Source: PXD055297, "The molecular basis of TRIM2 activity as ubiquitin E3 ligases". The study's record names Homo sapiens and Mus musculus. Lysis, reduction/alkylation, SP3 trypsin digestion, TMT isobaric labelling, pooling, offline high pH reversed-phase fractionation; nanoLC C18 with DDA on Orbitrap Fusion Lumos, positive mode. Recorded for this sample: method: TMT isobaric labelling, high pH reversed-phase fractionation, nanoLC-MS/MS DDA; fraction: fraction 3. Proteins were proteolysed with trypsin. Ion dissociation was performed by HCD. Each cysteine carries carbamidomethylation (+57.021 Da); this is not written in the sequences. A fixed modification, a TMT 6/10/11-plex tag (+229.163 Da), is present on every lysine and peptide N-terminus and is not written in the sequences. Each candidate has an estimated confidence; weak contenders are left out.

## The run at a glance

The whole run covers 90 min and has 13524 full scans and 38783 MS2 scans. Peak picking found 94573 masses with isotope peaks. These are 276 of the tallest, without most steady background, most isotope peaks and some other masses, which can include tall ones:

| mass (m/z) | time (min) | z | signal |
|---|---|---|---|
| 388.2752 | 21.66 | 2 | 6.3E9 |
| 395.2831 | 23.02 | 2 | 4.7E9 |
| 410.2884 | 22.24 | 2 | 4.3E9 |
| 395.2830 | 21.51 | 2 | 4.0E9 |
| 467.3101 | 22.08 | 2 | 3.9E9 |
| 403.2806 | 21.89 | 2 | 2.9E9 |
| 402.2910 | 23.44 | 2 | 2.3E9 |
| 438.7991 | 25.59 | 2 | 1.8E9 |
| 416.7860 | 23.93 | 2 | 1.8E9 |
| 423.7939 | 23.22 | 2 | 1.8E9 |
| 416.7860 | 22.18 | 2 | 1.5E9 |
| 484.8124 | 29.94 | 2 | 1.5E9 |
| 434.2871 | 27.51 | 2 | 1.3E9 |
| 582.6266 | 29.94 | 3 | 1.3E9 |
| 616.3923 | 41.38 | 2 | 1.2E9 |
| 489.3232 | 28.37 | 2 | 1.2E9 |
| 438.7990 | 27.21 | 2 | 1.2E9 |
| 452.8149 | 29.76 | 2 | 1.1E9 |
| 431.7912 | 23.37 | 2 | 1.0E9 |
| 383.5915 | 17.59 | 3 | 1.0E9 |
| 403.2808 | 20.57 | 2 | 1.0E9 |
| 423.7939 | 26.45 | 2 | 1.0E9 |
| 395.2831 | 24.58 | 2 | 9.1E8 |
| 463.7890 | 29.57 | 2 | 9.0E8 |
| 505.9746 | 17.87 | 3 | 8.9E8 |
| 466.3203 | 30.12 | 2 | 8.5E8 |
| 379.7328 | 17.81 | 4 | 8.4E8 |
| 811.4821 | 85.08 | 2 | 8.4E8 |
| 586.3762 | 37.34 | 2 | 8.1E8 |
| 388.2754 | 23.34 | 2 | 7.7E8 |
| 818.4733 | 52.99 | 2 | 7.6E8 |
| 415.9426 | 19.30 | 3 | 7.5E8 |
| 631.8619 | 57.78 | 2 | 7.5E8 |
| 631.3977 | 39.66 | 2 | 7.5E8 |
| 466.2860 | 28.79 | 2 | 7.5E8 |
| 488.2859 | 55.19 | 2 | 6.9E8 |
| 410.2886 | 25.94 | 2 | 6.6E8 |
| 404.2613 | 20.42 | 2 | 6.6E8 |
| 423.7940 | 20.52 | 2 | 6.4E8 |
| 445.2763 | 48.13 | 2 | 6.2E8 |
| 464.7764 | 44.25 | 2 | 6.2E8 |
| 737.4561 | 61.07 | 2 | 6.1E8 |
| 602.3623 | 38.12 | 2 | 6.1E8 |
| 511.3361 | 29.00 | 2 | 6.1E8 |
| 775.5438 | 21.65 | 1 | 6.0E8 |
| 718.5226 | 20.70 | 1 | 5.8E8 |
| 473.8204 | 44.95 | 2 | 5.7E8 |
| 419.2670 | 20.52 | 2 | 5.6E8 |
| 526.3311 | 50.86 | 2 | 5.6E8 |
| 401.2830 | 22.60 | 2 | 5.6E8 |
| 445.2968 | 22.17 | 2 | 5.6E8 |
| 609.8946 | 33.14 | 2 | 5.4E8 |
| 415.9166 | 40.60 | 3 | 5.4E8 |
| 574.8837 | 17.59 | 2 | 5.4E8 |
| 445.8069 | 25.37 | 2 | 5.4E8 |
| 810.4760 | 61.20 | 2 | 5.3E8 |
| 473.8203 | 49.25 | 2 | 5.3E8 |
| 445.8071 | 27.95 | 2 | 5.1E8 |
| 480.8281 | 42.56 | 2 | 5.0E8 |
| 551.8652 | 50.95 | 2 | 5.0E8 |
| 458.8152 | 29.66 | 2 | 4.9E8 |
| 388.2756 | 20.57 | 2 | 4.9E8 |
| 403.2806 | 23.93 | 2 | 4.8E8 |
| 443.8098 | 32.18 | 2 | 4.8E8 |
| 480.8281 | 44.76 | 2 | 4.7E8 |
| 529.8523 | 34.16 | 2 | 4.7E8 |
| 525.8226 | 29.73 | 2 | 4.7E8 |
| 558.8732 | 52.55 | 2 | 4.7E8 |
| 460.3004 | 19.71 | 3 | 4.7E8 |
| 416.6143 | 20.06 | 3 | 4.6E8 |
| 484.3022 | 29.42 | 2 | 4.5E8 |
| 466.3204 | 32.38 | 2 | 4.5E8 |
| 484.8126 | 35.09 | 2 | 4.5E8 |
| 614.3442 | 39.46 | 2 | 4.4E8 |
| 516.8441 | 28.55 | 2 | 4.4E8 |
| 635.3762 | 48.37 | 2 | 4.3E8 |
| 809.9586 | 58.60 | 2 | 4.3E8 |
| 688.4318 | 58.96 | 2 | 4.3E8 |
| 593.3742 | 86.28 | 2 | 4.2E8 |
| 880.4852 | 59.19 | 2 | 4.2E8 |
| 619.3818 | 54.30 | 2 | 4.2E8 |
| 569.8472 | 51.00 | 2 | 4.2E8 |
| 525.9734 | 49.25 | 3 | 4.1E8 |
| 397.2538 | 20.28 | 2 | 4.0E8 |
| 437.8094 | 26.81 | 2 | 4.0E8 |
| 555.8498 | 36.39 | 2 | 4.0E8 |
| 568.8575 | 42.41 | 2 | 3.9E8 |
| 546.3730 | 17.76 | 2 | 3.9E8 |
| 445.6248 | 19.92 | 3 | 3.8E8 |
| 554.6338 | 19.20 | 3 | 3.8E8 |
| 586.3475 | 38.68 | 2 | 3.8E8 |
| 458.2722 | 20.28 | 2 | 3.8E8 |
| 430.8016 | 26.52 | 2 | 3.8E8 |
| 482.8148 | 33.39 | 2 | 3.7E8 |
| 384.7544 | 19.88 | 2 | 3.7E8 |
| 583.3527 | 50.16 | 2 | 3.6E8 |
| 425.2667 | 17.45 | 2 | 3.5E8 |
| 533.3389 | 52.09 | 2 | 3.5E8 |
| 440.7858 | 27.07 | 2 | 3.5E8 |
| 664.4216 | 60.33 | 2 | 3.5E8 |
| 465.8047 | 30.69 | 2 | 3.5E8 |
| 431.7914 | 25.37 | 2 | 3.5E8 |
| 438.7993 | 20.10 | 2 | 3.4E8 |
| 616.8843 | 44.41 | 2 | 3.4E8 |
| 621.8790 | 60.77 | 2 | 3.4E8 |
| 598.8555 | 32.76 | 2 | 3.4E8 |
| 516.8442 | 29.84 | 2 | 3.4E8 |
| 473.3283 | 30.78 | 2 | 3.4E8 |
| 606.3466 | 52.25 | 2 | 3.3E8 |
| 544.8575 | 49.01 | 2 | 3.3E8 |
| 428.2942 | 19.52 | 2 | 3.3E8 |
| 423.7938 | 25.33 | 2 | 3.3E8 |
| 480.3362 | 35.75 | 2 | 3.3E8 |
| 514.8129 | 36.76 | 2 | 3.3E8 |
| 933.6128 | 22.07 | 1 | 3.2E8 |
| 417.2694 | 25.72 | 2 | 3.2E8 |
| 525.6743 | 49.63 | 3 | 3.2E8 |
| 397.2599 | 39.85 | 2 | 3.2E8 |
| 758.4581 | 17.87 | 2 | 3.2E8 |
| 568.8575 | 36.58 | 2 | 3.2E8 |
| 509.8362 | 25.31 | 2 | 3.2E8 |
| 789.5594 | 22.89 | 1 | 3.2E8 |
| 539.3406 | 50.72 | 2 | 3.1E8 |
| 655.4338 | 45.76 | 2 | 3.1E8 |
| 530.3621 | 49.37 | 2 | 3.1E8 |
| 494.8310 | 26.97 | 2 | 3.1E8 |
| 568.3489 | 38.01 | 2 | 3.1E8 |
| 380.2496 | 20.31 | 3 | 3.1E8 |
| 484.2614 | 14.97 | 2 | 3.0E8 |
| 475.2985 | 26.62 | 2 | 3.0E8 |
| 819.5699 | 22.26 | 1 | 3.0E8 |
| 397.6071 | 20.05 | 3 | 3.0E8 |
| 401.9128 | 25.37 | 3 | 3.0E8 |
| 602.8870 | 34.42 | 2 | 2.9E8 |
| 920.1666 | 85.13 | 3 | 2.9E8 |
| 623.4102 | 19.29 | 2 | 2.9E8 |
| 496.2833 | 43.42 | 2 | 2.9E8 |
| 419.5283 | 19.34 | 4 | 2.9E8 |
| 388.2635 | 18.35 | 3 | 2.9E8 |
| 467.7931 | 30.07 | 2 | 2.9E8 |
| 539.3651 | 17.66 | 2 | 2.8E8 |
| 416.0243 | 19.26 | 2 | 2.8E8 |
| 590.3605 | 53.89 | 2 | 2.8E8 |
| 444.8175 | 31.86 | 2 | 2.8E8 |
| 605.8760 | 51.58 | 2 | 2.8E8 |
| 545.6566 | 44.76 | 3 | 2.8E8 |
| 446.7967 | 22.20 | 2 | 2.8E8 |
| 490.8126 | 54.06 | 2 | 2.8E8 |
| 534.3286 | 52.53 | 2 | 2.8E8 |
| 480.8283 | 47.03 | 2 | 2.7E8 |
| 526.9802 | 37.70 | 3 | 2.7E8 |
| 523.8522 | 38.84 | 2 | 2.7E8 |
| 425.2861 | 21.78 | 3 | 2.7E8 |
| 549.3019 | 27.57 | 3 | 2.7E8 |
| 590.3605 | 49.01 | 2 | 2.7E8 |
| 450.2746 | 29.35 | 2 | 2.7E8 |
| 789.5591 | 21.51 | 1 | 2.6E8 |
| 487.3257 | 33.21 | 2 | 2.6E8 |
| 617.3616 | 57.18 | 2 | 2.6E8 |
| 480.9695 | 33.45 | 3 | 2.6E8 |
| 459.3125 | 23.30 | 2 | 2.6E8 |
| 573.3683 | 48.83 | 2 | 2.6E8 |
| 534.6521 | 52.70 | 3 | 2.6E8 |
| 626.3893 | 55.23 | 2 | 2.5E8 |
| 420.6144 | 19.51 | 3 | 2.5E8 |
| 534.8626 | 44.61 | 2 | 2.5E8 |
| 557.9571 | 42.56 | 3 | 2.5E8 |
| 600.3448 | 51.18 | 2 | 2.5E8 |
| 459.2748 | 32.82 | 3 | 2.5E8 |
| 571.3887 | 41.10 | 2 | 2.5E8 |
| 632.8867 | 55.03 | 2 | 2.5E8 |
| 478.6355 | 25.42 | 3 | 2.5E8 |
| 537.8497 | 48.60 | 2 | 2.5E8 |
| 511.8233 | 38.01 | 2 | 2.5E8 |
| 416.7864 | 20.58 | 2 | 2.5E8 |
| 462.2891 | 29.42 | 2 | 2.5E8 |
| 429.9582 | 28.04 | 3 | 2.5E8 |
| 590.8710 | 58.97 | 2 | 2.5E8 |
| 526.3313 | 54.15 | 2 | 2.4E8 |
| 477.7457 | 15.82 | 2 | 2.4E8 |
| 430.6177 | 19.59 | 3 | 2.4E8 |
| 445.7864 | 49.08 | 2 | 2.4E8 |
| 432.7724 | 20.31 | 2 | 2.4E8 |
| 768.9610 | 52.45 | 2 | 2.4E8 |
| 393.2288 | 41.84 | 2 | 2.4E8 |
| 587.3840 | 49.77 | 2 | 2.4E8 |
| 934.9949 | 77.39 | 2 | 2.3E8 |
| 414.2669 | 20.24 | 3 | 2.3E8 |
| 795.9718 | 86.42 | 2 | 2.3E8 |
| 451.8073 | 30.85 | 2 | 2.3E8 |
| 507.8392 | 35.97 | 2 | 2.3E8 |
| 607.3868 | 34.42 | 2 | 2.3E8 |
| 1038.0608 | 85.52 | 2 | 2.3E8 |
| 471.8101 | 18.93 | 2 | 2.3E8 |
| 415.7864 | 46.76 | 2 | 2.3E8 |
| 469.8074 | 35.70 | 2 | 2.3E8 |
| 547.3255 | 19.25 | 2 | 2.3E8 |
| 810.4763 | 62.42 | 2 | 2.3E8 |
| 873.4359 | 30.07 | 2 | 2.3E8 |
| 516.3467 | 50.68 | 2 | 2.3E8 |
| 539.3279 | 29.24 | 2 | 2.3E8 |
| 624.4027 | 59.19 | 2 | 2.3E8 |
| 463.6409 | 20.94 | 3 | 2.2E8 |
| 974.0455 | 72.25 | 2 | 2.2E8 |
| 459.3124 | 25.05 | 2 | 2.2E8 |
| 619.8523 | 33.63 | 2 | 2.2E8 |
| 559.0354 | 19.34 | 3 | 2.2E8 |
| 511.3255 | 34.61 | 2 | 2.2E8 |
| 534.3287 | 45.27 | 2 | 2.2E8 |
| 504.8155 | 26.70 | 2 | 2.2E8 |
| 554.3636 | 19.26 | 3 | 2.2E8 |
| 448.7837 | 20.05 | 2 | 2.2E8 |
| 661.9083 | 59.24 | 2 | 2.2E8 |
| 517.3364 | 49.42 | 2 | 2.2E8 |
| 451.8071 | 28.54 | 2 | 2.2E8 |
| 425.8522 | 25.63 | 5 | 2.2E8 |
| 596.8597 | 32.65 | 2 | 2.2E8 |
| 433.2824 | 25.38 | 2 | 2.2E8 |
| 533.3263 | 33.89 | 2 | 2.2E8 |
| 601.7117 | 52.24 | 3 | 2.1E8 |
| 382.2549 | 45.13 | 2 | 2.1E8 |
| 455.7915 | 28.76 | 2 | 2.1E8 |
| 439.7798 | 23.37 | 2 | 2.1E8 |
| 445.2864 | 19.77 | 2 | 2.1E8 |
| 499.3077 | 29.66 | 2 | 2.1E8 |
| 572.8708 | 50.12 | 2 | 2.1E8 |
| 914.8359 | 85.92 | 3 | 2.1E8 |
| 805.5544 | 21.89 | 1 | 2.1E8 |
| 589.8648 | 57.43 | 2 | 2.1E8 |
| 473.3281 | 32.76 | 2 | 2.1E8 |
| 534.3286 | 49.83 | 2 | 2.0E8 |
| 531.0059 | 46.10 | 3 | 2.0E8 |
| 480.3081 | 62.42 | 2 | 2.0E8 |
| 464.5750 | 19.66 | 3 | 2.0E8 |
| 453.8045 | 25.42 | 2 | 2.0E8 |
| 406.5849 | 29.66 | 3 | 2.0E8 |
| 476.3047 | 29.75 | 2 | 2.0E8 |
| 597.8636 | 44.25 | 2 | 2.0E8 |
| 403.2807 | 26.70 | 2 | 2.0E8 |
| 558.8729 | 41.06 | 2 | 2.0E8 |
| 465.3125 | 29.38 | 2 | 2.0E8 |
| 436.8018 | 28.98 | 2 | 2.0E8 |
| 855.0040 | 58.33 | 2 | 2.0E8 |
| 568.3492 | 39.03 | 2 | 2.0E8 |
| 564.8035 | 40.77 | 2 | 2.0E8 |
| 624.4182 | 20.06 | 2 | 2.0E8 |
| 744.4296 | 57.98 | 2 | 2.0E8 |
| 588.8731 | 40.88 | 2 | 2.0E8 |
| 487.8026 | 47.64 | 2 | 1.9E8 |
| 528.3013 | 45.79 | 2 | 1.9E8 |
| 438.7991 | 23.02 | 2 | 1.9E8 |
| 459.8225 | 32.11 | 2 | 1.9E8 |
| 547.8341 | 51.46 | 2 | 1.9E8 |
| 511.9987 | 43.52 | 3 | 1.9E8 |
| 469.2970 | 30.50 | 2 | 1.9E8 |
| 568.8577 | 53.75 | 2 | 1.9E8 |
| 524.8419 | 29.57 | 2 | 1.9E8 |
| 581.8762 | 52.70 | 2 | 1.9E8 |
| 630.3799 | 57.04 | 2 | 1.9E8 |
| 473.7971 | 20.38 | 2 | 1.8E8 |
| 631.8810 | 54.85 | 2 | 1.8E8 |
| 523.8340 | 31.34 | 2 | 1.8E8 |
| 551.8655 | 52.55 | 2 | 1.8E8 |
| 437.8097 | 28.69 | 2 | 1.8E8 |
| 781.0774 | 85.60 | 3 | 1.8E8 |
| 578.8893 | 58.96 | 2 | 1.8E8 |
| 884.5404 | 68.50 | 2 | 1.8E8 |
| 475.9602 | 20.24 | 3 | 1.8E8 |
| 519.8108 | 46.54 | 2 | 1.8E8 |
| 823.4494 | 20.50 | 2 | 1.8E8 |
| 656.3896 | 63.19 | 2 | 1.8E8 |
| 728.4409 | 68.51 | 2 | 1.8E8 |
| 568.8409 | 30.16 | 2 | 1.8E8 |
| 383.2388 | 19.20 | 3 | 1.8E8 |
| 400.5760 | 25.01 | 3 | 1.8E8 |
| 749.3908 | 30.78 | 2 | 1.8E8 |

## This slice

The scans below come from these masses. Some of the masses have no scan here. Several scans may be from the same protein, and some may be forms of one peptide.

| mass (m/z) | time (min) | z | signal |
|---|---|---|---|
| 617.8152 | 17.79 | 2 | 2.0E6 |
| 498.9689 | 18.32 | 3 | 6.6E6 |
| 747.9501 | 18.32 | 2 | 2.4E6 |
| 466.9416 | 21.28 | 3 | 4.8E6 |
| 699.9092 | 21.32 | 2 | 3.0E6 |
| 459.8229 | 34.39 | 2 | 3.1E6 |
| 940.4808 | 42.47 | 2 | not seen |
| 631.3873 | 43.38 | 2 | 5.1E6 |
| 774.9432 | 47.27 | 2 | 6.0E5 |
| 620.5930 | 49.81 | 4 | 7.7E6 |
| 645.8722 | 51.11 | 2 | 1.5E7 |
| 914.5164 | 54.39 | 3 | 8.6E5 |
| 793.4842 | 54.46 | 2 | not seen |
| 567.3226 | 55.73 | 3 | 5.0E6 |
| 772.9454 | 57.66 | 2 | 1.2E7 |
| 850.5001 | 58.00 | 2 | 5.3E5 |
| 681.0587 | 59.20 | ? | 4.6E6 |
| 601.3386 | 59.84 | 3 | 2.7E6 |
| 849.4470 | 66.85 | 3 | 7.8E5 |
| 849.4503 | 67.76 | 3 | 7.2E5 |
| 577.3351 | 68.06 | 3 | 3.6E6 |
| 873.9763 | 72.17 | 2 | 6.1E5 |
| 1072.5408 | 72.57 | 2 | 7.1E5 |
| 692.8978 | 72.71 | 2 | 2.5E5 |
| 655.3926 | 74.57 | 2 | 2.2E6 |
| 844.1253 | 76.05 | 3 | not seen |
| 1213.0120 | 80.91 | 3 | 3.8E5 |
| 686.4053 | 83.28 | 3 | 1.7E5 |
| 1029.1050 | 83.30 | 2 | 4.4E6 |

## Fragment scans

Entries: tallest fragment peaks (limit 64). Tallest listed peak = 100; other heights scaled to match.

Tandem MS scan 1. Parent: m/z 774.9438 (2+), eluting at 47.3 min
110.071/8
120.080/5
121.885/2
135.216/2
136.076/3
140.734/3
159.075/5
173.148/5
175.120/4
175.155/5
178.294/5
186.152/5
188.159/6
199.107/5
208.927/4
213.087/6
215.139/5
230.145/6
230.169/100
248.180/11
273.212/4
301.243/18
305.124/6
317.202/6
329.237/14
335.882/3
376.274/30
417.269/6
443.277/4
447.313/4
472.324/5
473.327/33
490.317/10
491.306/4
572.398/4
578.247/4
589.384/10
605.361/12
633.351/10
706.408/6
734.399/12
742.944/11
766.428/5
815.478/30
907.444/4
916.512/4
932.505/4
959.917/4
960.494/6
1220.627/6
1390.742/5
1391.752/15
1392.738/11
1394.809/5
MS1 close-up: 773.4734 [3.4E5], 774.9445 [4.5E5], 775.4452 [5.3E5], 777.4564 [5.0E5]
Candidate: VNW(+3.99)TPEVNK - highly likely
Marked peaks: tag ion (230.169), y1 (376.274), y5 (815.478), a1 (301.243), b1 (329.237), a3 (605.361), b4 (734.399), y2 (490.317), y3 (589.384), b3 (633.351), b6 (960.494), a4 (706.408), parent-NH3 2+ (766.428), a6 (932.505), b2 (443.277)

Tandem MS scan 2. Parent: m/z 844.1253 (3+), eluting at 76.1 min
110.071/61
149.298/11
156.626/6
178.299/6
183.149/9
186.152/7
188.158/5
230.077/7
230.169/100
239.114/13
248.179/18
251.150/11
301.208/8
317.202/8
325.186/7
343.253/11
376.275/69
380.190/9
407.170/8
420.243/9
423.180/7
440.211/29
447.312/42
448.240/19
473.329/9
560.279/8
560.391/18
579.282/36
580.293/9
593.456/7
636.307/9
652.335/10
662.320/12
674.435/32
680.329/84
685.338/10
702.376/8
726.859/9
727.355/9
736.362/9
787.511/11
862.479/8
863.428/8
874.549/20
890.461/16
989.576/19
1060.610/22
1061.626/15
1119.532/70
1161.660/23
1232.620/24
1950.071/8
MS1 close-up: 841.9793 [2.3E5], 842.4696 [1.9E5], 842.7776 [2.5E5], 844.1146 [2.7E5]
Candidate: SMMTPINDLHTADSLNLAK - highly likely
Marked peaks: tag ion (230.169), b4 (680.329), b8 (1119.532), y1 (376.275), imm. H (110.071), y2 (447.312), b3 (579.282), y4 (674.435), PIND internal (440.211), b9 (1232.620), y9 (1161.660), y8 (1060.610), y6 (874.549), y7 (989.576), b2 (448.240), y3 (560.391), b6 (890.461), HT internal (239.114), b4-H2O (662.320), y5 (787.511), LH internal (251.150), a4 (652.335), b10 2+ (685.338), b11-NH3 2+ (727.355), b11-H2O 2+ (726.859), a2 (420.243), b1 (317.202), ND internal (230.077), PIN internal (325.186)

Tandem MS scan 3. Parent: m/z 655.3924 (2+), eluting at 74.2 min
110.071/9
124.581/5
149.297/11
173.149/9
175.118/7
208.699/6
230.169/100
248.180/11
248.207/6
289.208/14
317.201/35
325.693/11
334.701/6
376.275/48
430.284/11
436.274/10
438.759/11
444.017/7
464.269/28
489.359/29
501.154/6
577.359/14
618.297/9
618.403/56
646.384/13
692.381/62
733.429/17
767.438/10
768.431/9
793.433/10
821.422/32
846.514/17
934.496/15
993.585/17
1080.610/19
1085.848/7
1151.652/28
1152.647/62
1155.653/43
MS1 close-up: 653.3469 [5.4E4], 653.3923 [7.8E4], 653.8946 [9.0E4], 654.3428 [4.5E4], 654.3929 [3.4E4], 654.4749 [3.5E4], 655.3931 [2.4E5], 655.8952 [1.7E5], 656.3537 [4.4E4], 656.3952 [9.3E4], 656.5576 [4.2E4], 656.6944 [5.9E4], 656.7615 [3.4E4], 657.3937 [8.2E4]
Candidate: SFLDELK - almost certain
Marked peaks: tag ion (230.169), b4 (692.381), y3 (618.403), y1 (376.275), b1 (317.201), b5 (821.422), y2 (489.359), b2 (464.269), y4 (733.429), y5 (846.514), y6 (993.585), b6 (934.496), b3 (577.359), a1 (289.208), parent-H2O 2+ (646.384), a5 (793.433), a2 (436.274)

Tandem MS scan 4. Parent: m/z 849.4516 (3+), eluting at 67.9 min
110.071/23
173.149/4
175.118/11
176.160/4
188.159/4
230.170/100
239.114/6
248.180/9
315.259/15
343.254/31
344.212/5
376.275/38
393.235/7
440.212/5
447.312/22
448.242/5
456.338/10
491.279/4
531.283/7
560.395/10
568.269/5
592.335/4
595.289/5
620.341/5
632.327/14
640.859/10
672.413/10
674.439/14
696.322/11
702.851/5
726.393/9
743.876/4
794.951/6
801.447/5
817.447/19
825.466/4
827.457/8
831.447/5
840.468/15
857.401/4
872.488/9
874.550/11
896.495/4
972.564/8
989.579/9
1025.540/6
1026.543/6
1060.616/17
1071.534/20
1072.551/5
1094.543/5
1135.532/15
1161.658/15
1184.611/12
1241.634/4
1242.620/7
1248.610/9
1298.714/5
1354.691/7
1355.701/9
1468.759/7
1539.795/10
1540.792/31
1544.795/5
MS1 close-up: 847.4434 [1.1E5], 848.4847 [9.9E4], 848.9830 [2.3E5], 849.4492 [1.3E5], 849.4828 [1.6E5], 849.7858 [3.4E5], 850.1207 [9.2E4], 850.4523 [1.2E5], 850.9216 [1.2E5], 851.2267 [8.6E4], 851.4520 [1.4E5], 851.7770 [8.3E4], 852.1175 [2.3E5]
Against scan 2, the neutral mass is about 15.98 Da heavier. Recurring here: that scan's y1, y2, y3, y4, y6, y7, y8 and y9. Shifted by that mass: that scan's b4 to 696.322, b8 to 1135.532, b9 to 1248.610.
Candidate: SMM(+15.99)TPINDLHTADSLNLAK - highly likely; SM(+15.99)MTPINDLHTADSLNLAK - less likely
The doubt is over which residue is modified.
Marked peaks for the first candidate: tag ion (230.170), y1 (376.275), imm. H (110.071), y2 (447.312), b8-CH4SO (1071.534), y8 (1060.616), y9 (1161.658), b8 (1135.532), y4 (674.439), b4-CH4SO (632.327), b9-CH4SO (1184.611), y6 (874.550), b4 (696.322), y3 (560.395), y10-H2O 2+ (640.859), y7 (989.579), b9 (1248.610), y7-NH3 (972.564), y10 (1298.714), b2 (448.242), PIND internal (440.212)

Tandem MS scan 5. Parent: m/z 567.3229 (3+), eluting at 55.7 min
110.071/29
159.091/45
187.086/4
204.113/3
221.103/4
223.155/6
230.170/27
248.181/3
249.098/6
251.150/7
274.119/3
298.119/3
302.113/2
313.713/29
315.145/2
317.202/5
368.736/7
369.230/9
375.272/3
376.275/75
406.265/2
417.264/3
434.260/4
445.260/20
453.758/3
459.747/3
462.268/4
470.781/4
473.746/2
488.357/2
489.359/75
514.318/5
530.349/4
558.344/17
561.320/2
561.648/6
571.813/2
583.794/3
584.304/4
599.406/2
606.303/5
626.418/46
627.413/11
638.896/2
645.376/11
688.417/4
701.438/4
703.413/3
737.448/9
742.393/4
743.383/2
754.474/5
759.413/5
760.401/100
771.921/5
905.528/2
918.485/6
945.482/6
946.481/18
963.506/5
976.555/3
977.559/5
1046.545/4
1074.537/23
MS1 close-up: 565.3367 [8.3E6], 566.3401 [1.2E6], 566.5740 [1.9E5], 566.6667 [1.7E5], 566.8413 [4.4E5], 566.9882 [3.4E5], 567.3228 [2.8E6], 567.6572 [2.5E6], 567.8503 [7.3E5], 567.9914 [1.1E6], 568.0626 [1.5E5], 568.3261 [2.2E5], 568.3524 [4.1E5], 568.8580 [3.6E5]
Candidate: SQLSDWQHLK - almost certain
Marked peaks: b5 (760.401), y2 (489.359), y1 (376.275), y3 (626.418), imm. W (159.091), imm. H (110.071), y3 2+ (313.713), tag ion (230.170), b7 (1074.537), b2 (445.260), b6 (946.481), b3 (558.344), b4 (645.376), y4-NH3 (737.448), y4-NH3 2+ (369.230), HL internal (251.150), a6 (918.485), parent-NH3 3+ (561.648), HL-CO internal (223.155), b1 (317.202), b8 2+ (606.303), y4 (754.474), y5-NH3 2+ (462.268), a3 (530.349), a7 (1046.545), b5-H2O (742.393), y5 2+ (470.781), a2 (417.264), DW-CO internal (274.119), b5-NH3 (743.383), DW internal (302.113), WQ internal (315.145), parent-H2O 3+ (561.320), y7 2+ (571.813)

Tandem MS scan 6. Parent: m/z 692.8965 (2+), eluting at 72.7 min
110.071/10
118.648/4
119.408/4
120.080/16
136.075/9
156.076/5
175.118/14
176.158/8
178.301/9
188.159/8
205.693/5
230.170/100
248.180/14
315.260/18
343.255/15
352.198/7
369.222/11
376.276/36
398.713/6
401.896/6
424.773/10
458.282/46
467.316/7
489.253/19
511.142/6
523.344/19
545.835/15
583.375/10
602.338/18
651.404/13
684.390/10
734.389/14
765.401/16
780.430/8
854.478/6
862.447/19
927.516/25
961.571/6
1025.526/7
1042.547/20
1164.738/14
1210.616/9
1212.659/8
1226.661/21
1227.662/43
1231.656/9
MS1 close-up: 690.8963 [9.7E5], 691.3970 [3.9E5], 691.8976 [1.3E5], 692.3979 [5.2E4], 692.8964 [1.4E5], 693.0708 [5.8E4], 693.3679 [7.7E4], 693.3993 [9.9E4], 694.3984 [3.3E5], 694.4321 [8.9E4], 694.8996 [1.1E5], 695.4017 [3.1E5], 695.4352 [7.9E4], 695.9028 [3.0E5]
Candidate: IDFEQFK - almost certain
Marked peaks: tag ion (230.170), b2 (458.282), y1 (376.276), y5 (927.516), y6 (1042.547), y2 (523.344), b5 (862.447), a1 (315.260), imm. F (120.080), b1 (343.255), b4 (734.389), y3 (651.404), parent-NH3 2+ (684.390)

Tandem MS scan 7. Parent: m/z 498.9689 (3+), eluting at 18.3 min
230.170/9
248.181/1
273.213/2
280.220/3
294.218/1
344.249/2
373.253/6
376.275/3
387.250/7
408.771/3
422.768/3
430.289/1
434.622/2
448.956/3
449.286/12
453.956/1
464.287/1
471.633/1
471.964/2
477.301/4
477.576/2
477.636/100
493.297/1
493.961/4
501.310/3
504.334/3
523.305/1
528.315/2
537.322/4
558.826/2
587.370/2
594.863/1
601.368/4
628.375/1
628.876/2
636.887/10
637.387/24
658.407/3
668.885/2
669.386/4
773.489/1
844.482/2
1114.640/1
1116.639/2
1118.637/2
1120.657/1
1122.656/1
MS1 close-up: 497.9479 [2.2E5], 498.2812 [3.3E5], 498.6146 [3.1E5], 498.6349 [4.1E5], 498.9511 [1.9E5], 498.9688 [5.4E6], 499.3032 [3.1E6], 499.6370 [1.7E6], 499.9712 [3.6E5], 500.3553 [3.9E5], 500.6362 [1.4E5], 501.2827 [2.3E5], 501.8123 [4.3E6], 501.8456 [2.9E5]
Candidate: KGEAM(+15.99)QK - highly likely
Marked peaks: parent-CH4SO 3+ (477.636), tag ion (230.170), b3 2+ (387.250), y1 (376.275), b4 2+ (422.768), y2 (504.334), y4-CH4SO (658.407), y3-CH4SO (587.370), b3 (773.489), b1 2+ (294.218), parent-NH3 3+ (493.297)

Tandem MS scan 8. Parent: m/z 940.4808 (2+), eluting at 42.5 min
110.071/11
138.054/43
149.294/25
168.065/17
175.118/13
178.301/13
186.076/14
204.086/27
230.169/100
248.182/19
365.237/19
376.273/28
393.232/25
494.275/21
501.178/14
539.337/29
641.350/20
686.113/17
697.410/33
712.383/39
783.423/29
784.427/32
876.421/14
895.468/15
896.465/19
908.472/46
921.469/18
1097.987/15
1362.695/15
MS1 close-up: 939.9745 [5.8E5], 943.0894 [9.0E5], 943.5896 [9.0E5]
Candidate: YTFAAHM(+15.99)DGTYK with an M+1 precursor - almost certain
Marked peaks: tag ion (230.169), b4 (712.383), y4 (697.410), b5 iso1 (784.427), b5 (783.423), y2 (539.337), y1 (376.273), b1 (393.232), b2 (494.275), b3 (641.350), a1 (365.237), y6-CH4SO iso1 (896.465), y6-CH4SO (895.468), imm. H (110.071)

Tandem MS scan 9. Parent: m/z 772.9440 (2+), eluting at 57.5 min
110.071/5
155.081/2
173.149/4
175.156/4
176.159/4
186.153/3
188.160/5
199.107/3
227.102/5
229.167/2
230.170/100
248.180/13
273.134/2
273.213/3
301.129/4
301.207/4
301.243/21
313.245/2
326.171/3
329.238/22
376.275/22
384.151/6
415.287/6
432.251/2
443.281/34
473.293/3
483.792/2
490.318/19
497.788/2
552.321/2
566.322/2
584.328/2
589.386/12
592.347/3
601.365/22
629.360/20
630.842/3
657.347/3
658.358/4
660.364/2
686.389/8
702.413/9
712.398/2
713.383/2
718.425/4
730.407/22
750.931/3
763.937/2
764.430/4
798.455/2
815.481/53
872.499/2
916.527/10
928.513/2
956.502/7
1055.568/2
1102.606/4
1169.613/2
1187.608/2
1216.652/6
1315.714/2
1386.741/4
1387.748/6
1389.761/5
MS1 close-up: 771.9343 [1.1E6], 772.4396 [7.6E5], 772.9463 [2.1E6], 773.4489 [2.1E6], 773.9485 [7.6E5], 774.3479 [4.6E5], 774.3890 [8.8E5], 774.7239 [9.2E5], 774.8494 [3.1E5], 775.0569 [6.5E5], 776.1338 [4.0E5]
Relative to scan 1, this peptide measures about 4.00 Da lighter. Shared peaks include scan 1's b1, b2, y1, y2, y3 and y5. Shifted by that mass: scan 1's b3 to 629.360, b4 to 730.407, b6 to 956.502.
Candidate: VNWTPEVNK - almost certain
Marked peaks: tag ion (230.170), y5 (815.481), b2 (443.281), b4 (730.407), b1 (329.238), a3 (601.365), y1 (376.275), a1 (301.243), b3 (629.360), y2 (490.318), y3 (589.386), y6 (916.527), a4 (702.413), b6 (956.502), y8 (1216.652), a2 (415.287), PE internal (227.102), parent-NH3 2+ (764.430), y4 (718.425), y7 (1102.606), NW internal (301.129), TP internal (199.107), y2-NH3 (473.293), PEV internal (326.171), b4-H2O (712.398), b8 (1169.613), parent-H2O 2+ (763.937), b4-NH3 (713.383), NW-CO internal (273.134), a6 (928.513), y5-NH3 (798.455), b7 (1055.568)

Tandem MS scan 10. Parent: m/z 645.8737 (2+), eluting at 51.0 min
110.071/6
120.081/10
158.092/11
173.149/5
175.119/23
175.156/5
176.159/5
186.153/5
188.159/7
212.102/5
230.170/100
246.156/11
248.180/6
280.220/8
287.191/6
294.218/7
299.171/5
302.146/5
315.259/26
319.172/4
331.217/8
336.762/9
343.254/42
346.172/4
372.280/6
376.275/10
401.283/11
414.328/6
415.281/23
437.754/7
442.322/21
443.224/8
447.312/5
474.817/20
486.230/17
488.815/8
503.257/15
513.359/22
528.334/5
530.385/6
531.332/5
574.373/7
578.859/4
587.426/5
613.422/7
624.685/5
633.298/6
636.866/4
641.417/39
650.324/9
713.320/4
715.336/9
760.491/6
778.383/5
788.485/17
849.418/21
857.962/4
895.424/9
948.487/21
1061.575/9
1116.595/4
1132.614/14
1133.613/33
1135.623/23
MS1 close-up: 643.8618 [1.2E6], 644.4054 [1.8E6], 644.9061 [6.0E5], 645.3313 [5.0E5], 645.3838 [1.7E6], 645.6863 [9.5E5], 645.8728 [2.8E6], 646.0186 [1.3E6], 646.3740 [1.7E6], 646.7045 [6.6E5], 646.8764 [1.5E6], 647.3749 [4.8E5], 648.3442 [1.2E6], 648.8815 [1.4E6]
Candidate: LVAQFPSSGR - almost certain
Marked peaks: tag ion (230.170), b1 (343.254), b4 (641.417), a1 (315.259), y1 (175.119), b3 (513.359), b2 (442.322), y9 (948.487), y8 (849.418), b5 (788.485), y5-NH3 (486.230), y5 (503.257), y1-NH3 (158.092), imm. F (120.081), y6 (650.324), a4 (613.422), a5 (760.491), a2 (414.328), y6-NH3 (633.298), y7 (778.383), y3-NH3 (302.146), VAQ internal (299.171), parent-H2O 2+ (636.866), y3 (319.172)

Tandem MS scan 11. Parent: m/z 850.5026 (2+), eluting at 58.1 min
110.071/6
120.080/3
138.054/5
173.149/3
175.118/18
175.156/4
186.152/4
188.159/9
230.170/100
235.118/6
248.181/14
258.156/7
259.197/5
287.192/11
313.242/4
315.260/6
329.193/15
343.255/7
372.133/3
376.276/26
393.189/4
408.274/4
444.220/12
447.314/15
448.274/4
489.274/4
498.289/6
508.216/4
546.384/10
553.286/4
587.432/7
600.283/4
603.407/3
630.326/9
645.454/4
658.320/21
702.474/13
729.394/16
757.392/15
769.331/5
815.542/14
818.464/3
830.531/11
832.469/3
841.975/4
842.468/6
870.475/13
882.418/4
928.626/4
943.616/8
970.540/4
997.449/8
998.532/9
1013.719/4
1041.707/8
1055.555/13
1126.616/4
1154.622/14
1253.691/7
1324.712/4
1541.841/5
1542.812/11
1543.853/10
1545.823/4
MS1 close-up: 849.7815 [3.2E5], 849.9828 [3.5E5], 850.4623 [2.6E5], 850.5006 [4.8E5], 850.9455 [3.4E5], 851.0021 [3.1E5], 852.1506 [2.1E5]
Candidate: GPNCVIQGVVAK - almost certain
Marked peaks: tag ion (230.170), y1 (376.276), b4 (658.320), a5 (729.394), y2 (447.314), b5 (757.392), b9 (1154.622), b8 (1055.555), b6 (870.475), y5 (702.474), b1 (287.192), y6 (830.531), y3 (546.384), b7 (998.532), a4 (630.326), y7 (943.616), b10 (1253.691), b3 (498.289), a1 (259.197), y4 (645.454), a7 (970.540), PNC internal (372.133)

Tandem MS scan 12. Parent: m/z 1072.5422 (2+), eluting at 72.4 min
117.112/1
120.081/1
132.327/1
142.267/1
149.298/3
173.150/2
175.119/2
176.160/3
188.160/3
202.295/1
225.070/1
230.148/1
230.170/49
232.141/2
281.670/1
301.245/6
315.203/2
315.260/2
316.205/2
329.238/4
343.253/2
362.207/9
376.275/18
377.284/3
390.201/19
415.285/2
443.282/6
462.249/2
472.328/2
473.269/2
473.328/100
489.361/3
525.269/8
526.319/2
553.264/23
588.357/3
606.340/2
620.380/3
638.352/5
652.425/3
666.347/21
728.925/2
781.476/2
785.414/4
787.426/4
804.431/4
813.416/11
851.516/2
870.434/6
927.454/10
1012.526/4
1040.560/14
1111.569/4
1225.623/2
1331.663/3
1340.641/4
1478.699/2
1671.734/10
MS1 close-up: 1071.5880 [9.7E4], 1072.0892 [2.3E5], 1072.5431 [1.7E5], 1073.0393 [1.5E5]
Candidate: CYLFGGLANDSEDPK - almost certain
Marked peaks: y2 (473.328), tag ion (230.170), b2 (553.264), b3 (666.347), b1 (390.201), y1 (376.275), b4 (813.416), b6 (927.454), b13 (1671.734), a1 (362.207), a2 (525.269), b5 (870.434), a3 (638.352), b10 (1340.641), b8 (1111.569), y5 (804.431), y11 (1331.663), y3 (588.357), b9 (1225.623), imm. F (120.081)

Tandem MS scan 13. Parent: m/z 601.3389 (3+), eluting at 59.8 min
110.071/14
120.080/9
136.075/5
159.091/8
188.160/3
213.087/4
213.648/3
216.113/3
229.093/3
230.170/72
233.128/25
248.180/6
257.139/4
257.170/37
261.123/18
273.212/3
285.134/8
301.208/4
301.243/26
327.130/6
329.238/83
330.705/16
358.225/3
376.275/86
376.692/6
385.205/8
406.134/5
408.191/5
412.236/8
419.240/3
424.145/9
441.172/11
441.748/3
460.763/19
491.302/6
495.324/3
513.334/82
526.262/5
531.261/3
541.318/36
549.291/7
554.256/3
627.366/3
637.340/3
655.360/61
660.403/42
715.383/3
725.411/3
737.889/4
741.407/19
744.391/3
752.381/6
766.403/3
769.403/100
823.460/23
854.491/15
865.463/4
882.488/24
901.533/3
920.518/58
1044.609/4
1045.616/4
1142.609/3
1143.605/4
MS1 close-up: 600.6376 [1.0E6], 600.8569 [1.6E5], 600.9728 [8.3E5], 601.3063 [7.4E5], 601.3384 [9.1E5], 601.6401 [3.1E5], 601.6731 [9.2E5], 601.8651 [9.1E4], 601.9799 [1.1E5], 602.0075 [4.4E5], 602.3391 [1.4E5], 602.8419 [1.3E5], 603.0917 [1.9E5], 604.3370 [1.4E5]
Candidate: VPDNNLPYFHK - almost certain
Marked peaks: b5 (769.403), y1 (376.275), b1 (329.238), y2 (513.334), tag ion (230.170), b4 (655.360), y5 (920.518), y3 (660.403), y2 2+ (257.170), b3 (541.318), a1 (301.243), PY-CO internal (233.128), b6 (882.488), y4 (823.460), a5 (741.407), y5 2+ (460.763), PY internal (261.123), y3 2+ (330.705), a6 (854.491), imm. H (110.071), PDNN internal (441.172), imm. F (120.080), y4 2+ (412.236), FH internal (285.134), b5-NH3 (752.381), PDN internal (327.130), PYF internal (408.191), imm. Y (136.075), FH-CO internal (257.139), PD internal (213.087), b8 iso1 (1143.605), b6-NH3 (865.463), PDNNL internal (554.256), NN internal (229.093), a4 (627.366), b8 (1142.609), y2-H2O (495.324)

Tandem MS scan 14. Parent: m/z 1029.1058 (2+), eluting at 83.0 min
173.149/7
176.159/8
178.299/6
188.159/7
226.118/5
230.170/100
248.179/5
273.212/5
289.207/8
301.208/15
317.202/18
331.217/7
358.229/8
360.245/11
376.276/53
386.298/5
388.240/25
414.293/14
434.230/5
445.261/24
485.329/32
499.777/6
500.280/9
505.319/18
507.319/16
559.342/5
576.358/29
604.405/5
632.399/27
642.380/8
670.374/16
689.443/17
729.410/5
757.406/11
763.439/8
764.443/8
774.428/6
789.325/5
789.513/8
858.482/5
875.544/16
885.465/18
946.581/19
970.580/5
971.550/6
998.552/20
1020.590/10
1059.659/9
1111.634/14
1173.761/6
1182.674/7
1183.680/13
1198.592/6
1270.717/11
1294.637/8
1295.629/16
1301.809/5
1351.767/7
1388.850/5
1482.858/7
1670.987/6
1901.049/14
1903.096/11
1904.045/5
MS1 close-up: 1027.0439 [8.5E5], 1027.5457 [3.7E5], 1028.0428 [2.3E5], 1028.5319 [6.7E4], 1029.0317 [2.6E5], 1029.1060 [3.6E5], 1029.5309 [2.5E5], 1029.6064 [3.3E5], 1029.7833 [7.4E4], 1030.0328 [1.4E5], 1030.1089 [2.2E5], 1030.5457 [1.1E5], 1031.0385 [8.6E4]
Candidate: SAGPQSQLLASVIAEK - almost certain
Marked peaks: tag ion (230.170), y1 (376.276), y3 (576.358), b2 (388.240), b3 (445.261), b8 (998.552), y7 (946.581), y2 (505.319), b1 (317.202), b7 (885.465), y4 (689.443), b5 (670.374), y6 (875.544), b9 (1111.634), a2 (360.245), b6 (757.406), parent-NH3 2+ (1020.590), y8 (1059.659), a5 (642.380), a1 (289.207), b10 (1182.674), a6 (729.410), PQ internal (226.118)

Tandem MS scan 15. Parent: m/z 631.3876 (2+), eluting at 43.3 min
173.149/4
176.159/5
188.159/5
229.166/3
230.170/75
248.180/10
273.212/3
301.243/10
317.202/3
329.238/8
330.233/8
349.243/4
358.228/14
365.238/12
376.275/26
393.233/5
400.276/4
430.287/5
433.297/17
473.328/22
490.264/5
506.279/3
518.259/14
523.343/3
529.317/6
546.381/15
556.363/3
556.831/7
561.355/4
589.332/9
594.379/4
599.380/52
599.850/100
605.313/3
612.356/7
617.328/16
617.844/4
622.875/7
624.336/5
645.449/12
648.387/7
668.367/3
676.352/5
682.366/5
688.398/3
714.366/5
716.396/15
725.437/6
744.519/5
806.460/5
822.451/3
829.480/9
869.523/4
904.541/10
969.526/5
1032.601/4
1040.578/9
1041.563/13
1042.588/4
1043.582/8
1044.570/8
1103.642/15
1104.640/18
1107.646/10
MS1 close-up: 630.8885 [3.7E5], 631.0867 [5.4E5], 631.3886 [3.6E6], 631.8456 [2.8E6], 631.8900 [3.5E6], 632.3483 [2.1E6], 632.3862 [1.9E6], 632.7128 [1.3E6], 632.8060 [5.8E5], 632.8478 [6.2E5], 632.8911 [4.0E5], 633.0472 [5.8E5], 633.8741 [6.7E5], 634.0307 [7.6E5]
Candidate: QCVVLGK - highly likely
Marked peaks: tag ion (230.170), y1 (376.275), y2 (433.297), b3 (617.328), y3 (546.381), b4 (716.396), b2 (518.259), b1 (358.228), y4 (645.449), y6 (904.541), b5 (829.480), a3 (589.332), a1 (330.233), parent-NH3 2+ (622.875), y5 (744.519), a2 (490.264), a4 (688.398)

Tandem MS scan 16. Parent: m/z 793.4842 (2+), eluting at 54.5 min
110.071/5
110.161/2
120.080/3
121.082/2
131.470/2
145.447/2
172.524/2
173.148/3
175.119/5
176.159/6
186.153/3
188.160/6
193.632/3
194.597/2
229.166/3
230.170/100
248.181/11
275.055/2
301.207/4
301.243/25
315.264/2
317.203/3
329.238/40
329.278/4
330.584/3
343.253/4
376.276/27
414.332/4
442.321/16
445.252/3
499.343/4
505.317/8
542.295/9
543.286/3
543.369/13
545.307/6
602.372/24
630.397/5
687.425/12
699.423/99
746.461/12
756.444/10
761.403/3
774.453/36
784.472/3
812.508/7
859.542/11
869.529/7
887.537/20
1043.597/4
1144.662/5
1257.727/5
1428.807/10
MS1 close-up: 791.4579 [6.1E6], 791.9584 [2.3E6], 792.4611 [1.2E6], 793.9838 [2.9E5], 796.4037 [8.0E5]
Candidate: VLTSGSLPPEK - almost certain
Marked peaks: tag ion (230.170), y4 (699.423), b1 (329.238), b6 (774.453), y1 (376.276), a1 (301.243), y3 (602.372), b7 (887.537), b2 (442.321), b3 (543.369), a6 (746.461), b5 (687.425), a7 (859.542), b6-H2O (756.444), y2 (505.317), b7-H2O (869.529), y5 (812.508), b4 (630.397), y10 (1257.727), y8 (1043.597), a2 (414.332), parent-H2O 2+ (784.472)

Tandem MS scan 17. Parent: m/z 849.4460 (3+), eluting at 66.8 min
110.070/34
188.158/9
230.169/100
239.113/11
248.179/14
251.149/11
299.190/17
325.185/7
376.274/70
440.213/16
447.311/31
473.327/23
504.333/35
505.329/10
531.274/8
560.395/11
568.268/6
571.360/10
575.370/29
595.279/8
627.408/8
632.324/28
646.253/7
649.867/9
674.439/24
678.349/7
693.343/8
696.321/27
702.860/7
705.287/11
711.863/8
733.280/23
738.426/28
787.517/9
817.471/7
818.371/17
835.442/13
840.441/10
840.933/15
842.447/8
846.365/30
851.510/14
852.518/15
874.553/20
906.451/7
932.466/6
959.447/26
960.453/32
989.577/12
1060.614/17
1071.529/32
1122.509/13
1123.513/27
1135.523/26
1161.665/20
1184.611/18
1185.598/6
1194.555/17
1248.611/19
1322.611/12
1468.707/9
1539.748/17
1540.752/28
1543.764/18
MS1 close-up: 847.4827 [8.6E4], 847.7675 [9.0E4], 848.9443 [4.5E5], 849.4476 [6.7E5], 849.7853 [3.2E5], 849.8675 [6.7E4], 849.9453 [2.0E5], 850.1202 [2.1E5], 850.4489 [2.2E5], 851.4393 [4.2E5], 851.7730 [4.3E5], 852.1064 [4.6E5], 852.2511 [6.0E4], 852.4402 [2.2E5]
Candidate: SMM(+15.99)TPINDLHTADSLNLAK - about even; SM(+15.99)MTPINDLHTADSLNLAK - about even
The doubt is over which residue is modified.
Marked peaks for the first candidate: tag ion (230.169), y1 (376.274), imm. H (110.070), b8-CH4SO (1071.529), y2 (447.311), b4-CH4SO (632.324), b12-H2O iso1 (1540.752), b4 (696.321), b8 (1135.523), y4 (674.439), y9 (1161.665), y6 (874.553), b9 (1248.611), b9-CH4SO (1184.611), y8 (1060.614), b12-H2O (1539.748), PIND internal (440.213), y7 (989.577), y3 (560.395), y5 (787.517), y10 2+ (649.867), b11-H2O (1468.707), b10 2+ (693.343), b3-CH4SO (531.274), b3 (595.279), b6 (906.451), PIN internal (325.185)

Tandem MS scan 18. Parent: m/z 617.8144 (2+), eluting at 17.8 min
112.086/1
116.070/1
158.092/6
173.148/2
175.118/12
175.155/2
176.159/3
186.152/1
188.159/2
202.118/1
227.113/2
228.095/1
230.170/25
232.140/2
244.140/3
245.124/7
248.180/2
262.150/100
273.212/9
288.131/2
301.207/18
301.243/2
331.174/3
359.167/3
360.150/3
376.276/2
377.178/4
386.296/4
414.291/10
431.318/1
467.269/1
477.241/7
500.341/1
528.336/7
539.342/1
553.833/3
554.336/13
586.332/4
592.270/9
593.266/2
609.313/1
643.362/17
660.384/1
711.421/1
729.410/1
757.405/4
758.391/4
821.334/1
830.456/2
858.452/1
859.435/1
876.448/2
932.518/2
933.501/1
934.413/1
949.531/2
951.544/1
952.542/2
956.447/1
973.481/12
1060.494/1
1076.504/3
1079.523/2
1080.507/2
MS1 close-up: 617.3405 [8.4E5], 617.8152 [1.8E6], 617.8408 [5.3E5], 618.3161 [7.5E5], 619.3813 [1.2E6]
Candidate: AINDNTN(+0.98)SR - almost certain
Marked peaks: y2 (262.150), tag ion (230.170), b1 (301.207), b4 (643.362), b7 (973.481), y1 (175.118), b2 (414.291), a1 (273.212), y5 (592.270), y2-NH3 (245.124), b3 (528.336), y1-NH3 (158.092), b5 (757.405), a2 (386.296), y3 (377.178), y3-H2O (359.167), y2-H2O (244.140), y3-NH3 (360.150), a6 (830.456), b6 (858.452), a5 (729.410), imm. R-NH3 (112.086), b7-NH3 (956.447), a3 (500.341), y7 (821.334), y8 (934.413)

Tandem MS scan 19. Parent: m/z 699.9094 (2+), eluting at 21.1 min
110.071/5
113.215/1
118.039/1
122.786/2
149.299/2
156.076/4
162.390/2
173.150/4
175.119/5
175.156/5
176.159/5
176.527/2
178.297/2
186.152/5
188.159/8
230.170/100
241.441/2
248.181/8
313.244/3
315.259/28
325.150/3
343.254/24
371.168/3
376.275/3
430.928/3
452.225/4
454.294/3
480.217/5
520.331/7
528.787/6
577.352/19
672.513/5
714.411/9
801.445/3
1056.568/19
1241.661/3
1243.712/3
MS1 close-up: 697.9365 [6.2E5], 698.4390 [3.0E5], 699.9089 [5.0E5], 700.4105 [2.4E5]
Candidate: LPGTSHGGSK - almost certain
Marked peaks: tag ion (230.170), a1 (315.259), b1 (343.254), y9 (1056.568), y4 (577.352), y5 (714.411), y3 (520.331), y9 2+ (528.787), imm. H (110.071), y1 (376.275), y6 (801.445)

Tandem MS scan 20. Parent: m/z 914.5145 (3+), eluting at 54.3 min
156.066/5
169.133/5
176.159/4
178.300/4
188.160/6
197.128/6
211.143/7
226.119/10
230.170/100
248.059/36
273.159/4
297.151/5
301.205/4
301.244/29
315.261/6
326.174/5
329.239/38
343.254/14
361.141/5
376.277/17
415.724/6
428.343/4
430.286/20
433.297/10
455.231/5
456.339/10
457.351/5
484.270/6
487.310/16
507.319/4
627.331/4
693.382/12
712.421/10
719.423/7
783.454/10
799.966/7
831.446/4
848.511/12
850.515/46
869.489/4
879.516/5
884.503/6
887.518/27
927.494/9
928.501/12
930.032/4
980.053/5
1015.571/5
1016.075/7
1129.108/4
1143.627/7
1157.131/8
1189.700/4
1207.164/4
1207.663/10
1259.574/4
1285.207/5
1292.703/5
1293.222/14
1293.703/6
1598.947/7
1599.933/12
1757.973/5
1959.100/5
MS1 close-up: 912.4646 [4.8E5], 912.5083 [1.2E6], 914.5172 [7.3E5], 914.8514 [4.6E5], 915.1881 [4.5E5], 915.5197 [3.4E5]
Candidate: VTGPQATTGTPLVTMR(+14.02)PASQAGK - more likely than not
Marked peaks: tag ion (230.170), b1 (329.239), a1 (301.244), y7 (887.518), b2 (430.286), y1 (376.277), b3 (487.310), y22 2+ iso1 (1207.663), b5 (712.421), b6 (783.454), y2 (433.297), y13 2+ (799.966), y13 (1598.947), y5 (719.423), y18 2+ iso1 (1016.075), b10 (1143.627), b7 (884.503), y17 2+ (980.053), y18 2+ (1015.571), y17 (1959.100), y22 2+ (1207.164)

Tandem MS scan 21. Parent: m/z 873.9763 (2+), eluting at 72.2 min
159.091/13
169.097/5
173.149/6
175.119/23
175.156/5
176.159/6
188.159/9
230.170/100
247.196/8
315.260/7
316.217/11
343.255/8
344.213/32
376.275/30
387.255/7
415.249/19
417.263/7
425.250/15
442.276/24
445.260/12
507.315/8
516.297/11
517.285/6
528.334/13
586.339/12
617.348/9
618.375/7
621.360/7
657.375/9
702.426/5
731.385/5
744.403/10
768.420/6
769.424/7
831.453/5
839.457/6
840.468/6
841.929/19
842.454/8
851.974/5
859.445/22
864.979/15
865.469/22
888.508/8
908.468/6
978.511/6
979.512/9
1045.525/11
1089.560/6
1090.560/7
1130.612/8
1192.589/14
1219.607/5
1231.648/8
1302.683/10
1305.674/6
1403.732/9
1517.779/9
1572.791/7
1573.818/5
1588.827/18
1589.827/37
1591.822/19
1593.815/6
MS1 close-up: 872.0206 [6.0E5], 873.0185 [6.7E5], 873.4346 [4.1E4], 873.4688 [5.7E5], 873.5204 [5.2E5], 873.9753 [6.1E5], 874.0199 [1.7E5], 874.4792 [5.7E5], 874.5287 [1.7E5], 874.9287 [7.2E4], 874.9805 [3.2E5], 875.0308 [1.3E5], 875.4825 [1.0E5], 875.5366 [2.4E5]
Candidate: NTATNQWFIPAVR - highly likely
Marked peaks: tag ion (230.170), b1 (344.213), y4 (442.276), y1 (175.119), parent-NH3 2+ (865.469), b6 (859.445), parent-H2O 2+ (864.979), y4-NH3 (425.250), b8 (1192.589), imm. W (159.091), b2 (445.260), b7 (1045.525), a1 (316.217), b3 (516.297), y11 (1302.683), y12 (1403.732), b4 (617.348), y7 (888.508), y9 (1130.612), y10 (1231.648), a2 (417.263), b9 (1305.674), a6 (831.453), b5 (731.385), y6 (702.426)

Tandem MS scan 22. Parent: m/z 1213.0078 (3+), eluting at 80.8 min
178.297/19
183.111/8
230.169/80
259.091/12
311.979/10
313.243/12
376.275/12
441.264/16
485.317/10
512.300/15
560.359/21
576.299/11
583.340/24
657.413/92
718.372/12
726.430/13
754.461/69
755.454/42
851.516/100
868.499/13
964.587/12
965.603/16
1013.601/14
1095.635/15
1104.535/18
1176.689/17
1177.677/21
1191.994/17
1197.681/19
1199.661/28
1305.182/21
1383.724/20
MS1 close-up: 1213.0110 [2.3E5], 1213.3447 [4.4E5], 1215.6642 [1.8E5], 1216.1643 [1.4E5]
Candidate: M(+15.99)QAAATLTEVAN(+0.98)GIESLGVKPDLPPPPSK with an M+1 precursor - highly likely
Marked peaks: y6 (851.516), y4 (657.413), tag ion (230.169), y5 (754.461), b4-CH4SO (583.340), y3 (560.359), b12-CH4SO (1383.724), y9 (1176.689), b2-CH4SO (441.264), b3-CH4SO (512.300), b5 (718.372), y1 (376.275), y7 (964.587), b3 (576.299)

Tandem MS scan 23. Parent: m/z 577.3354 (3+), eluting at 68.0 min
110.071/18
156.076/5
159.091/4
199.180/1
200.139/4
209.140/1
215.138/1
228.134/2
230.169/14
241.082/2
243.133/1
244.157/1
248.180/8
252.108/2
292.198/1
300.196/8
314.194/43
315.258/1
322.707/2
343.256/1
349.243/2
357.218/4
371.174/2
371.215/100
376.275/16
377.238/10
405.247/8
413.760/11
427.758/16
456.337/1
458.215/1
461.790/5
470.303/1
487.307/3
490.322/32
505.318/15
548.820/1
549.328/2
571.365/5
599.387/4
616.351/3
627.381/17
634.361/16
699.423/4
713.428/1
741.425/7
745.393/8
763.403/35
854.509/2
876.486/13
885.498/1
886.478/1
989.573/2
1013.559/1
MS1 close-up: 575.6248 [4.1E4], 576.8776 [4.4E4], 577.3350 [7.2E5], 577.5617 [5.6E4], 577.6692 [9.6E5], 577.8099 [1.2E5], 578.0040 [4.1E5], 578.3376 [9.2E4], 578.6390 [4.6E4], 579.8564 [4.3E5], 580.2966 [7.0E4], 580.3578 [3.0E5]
Candidate: FLHNLIEEEK - almost certain
Marked peaks: b4 2+ (371.215), b3 2+ (314.194), y4 (763.403), b2 (490.322), imm. H (110.071), b3 (627.381), y3 (634.361), b5 2+ (427.758), y1 (376.275), y2 (505.318), tag ion (230.169), y5 (876.486), b1 (377.238), y4-H2O (745.393), b4 (741.425), NL-CO internal (200.139), a3 (599.387), y3-H2O (616.351), y2-H2O (487.307), y6 (989.573), HN internal (252.108), b5 (854.509), NL internal (228.134), a1 (349.243), IE-CO internal (215.138), a4 (713.428), y2-H2O 2+ (244.157), b7 2+ (548.820), IE internal (243.133)

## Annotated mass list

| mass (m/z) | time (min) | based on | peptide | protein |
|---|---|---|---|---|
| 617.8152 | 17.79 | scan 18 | AINDNTN(+0.98)SR | Tmed2 |
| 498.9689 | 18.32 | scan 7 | KGEAM(+15.99)QK | Smchd1 |
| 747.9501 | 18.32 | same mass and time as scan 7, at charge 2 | KGEAM(+15.99)QK | Smchd1 |
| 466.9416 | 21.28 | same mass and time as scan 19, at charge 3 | LPGTSHGGSK | Smchd1 |
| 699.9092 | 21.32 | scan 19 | LPGTSHGGSK | Smchd1 |
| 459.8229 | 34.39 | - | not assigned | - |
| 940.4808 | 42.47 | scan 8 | YTFAAHM(+15.99)DGTYK with an M+1 precursor | Tmed2 |
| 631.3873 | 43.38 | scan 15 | QCVVLGK | Smchd1 (or a close relative) |
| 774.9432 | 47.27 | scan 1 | VNW(+3.99)TPEVNK | Smchd1 |
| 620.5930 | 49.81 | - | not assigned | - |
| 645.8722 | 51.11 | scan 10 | LVAQFPSSGR | Cstf3 |
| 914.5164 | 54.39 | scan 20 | VTGPQATTGTPLVTMR(+14.02)PASQAGK (uncertain) | Hcfc1, if the peptide is right |
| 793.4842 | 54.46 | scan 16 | VLTSGSLPPEK | Cstf3 |
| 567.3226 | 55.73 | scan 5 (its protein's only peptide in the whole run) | SQLSDWQHLK | Sun1 (rests on one peptide) |
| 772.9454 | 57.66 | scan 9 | VNWTPEVNK | Smchd1 |
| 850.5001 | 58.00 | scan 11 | GPNCVIQGVVAK | Smchd1 |
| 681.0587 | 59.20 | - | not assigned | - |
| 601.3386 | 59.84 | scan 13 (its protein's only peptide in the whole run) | VPDNNLPYFHK | Sppl2b (rests on one peptide) |
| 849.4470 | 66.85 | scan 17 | SMM(+15.99)TPINDLHTADSLNLAK (site uncertain) | Add2 |
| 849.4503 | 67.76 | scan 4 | SMM(+15.99)TPINDLHTADSLNLAK (site uncertain) | Add2 |
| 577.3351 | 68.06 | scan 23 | FLHNLIEEEK | Smchd1 |
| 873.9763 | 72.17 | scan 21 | NTATNQWFIPAVR | Hcfc1 (or a close relative) |
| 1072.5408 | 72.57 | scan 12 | CYLFGGLANDSEDPK | Hcfc1 |
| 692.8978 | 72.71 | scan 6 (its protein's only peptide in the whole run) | IDFEQFK | Tbc1d9 (rests on one peptide) |
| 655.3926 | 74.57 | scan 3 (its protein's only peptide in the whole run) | SFLDELK | NCAPG2 (rests on one peptide) |
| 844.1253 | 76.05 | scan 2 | SMMTPINDLHTADSLNLAK | Add2 |
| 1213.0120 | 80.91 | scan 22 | M(+15.99)QAAATLTEVAN(+0.98)GIESLGVKPDLPPPPSK with an M+1 precursor | Hcfc1 |
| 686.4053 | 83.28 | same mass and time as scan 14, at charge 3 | SAGPQSQLLASVIAEK | Add2 |
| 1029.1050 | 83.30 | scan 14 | SAGPQSQLLASVIAEK | Add2 |

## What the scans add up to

- Scans 1, 7, 9, 11, 15, 19 and 23: 6 peptides of Structural maintenance of chromosomes flexible hinge domain-containing protein 1 (Smchd1, Q6P5D8). These scans cover residues 305-314, 726-742, 880-891, 1094-1102 and 1899-1905 of its 2007 residues. 1 of the peptides could also come from a close relative.
- Scans 2, 4, 14 and 17: 2 peptides of Beta-adducin (Add2, Q9QYB8). These scans cover residues 110-128 and 512-527 of its 725 residues.
- Scans 8 and 18: 2 peptides of Transmembrane emp24 domain-containing protein 2 (Tmed2, Q9R0Q3). These scans cover residues 80-91 and 160-168 of its 201 residues.
- Scans 10 and 16: 2 peptides of Cleavage stimulation factor subunit 3 (Cstf3, Q99LI7). These scans cover residues 57-66 and 470-480 of its 717 residues.
- Scans 12, 21 and 22: 3 peptides of Host cell factor 1 (Hcfc1, Q61191). These scans cover residues 63-75, 149-163 and 1785-1813 of its 2045 residues. 1 of the peptides could also come from a close relative. Scan 20 may belong here too.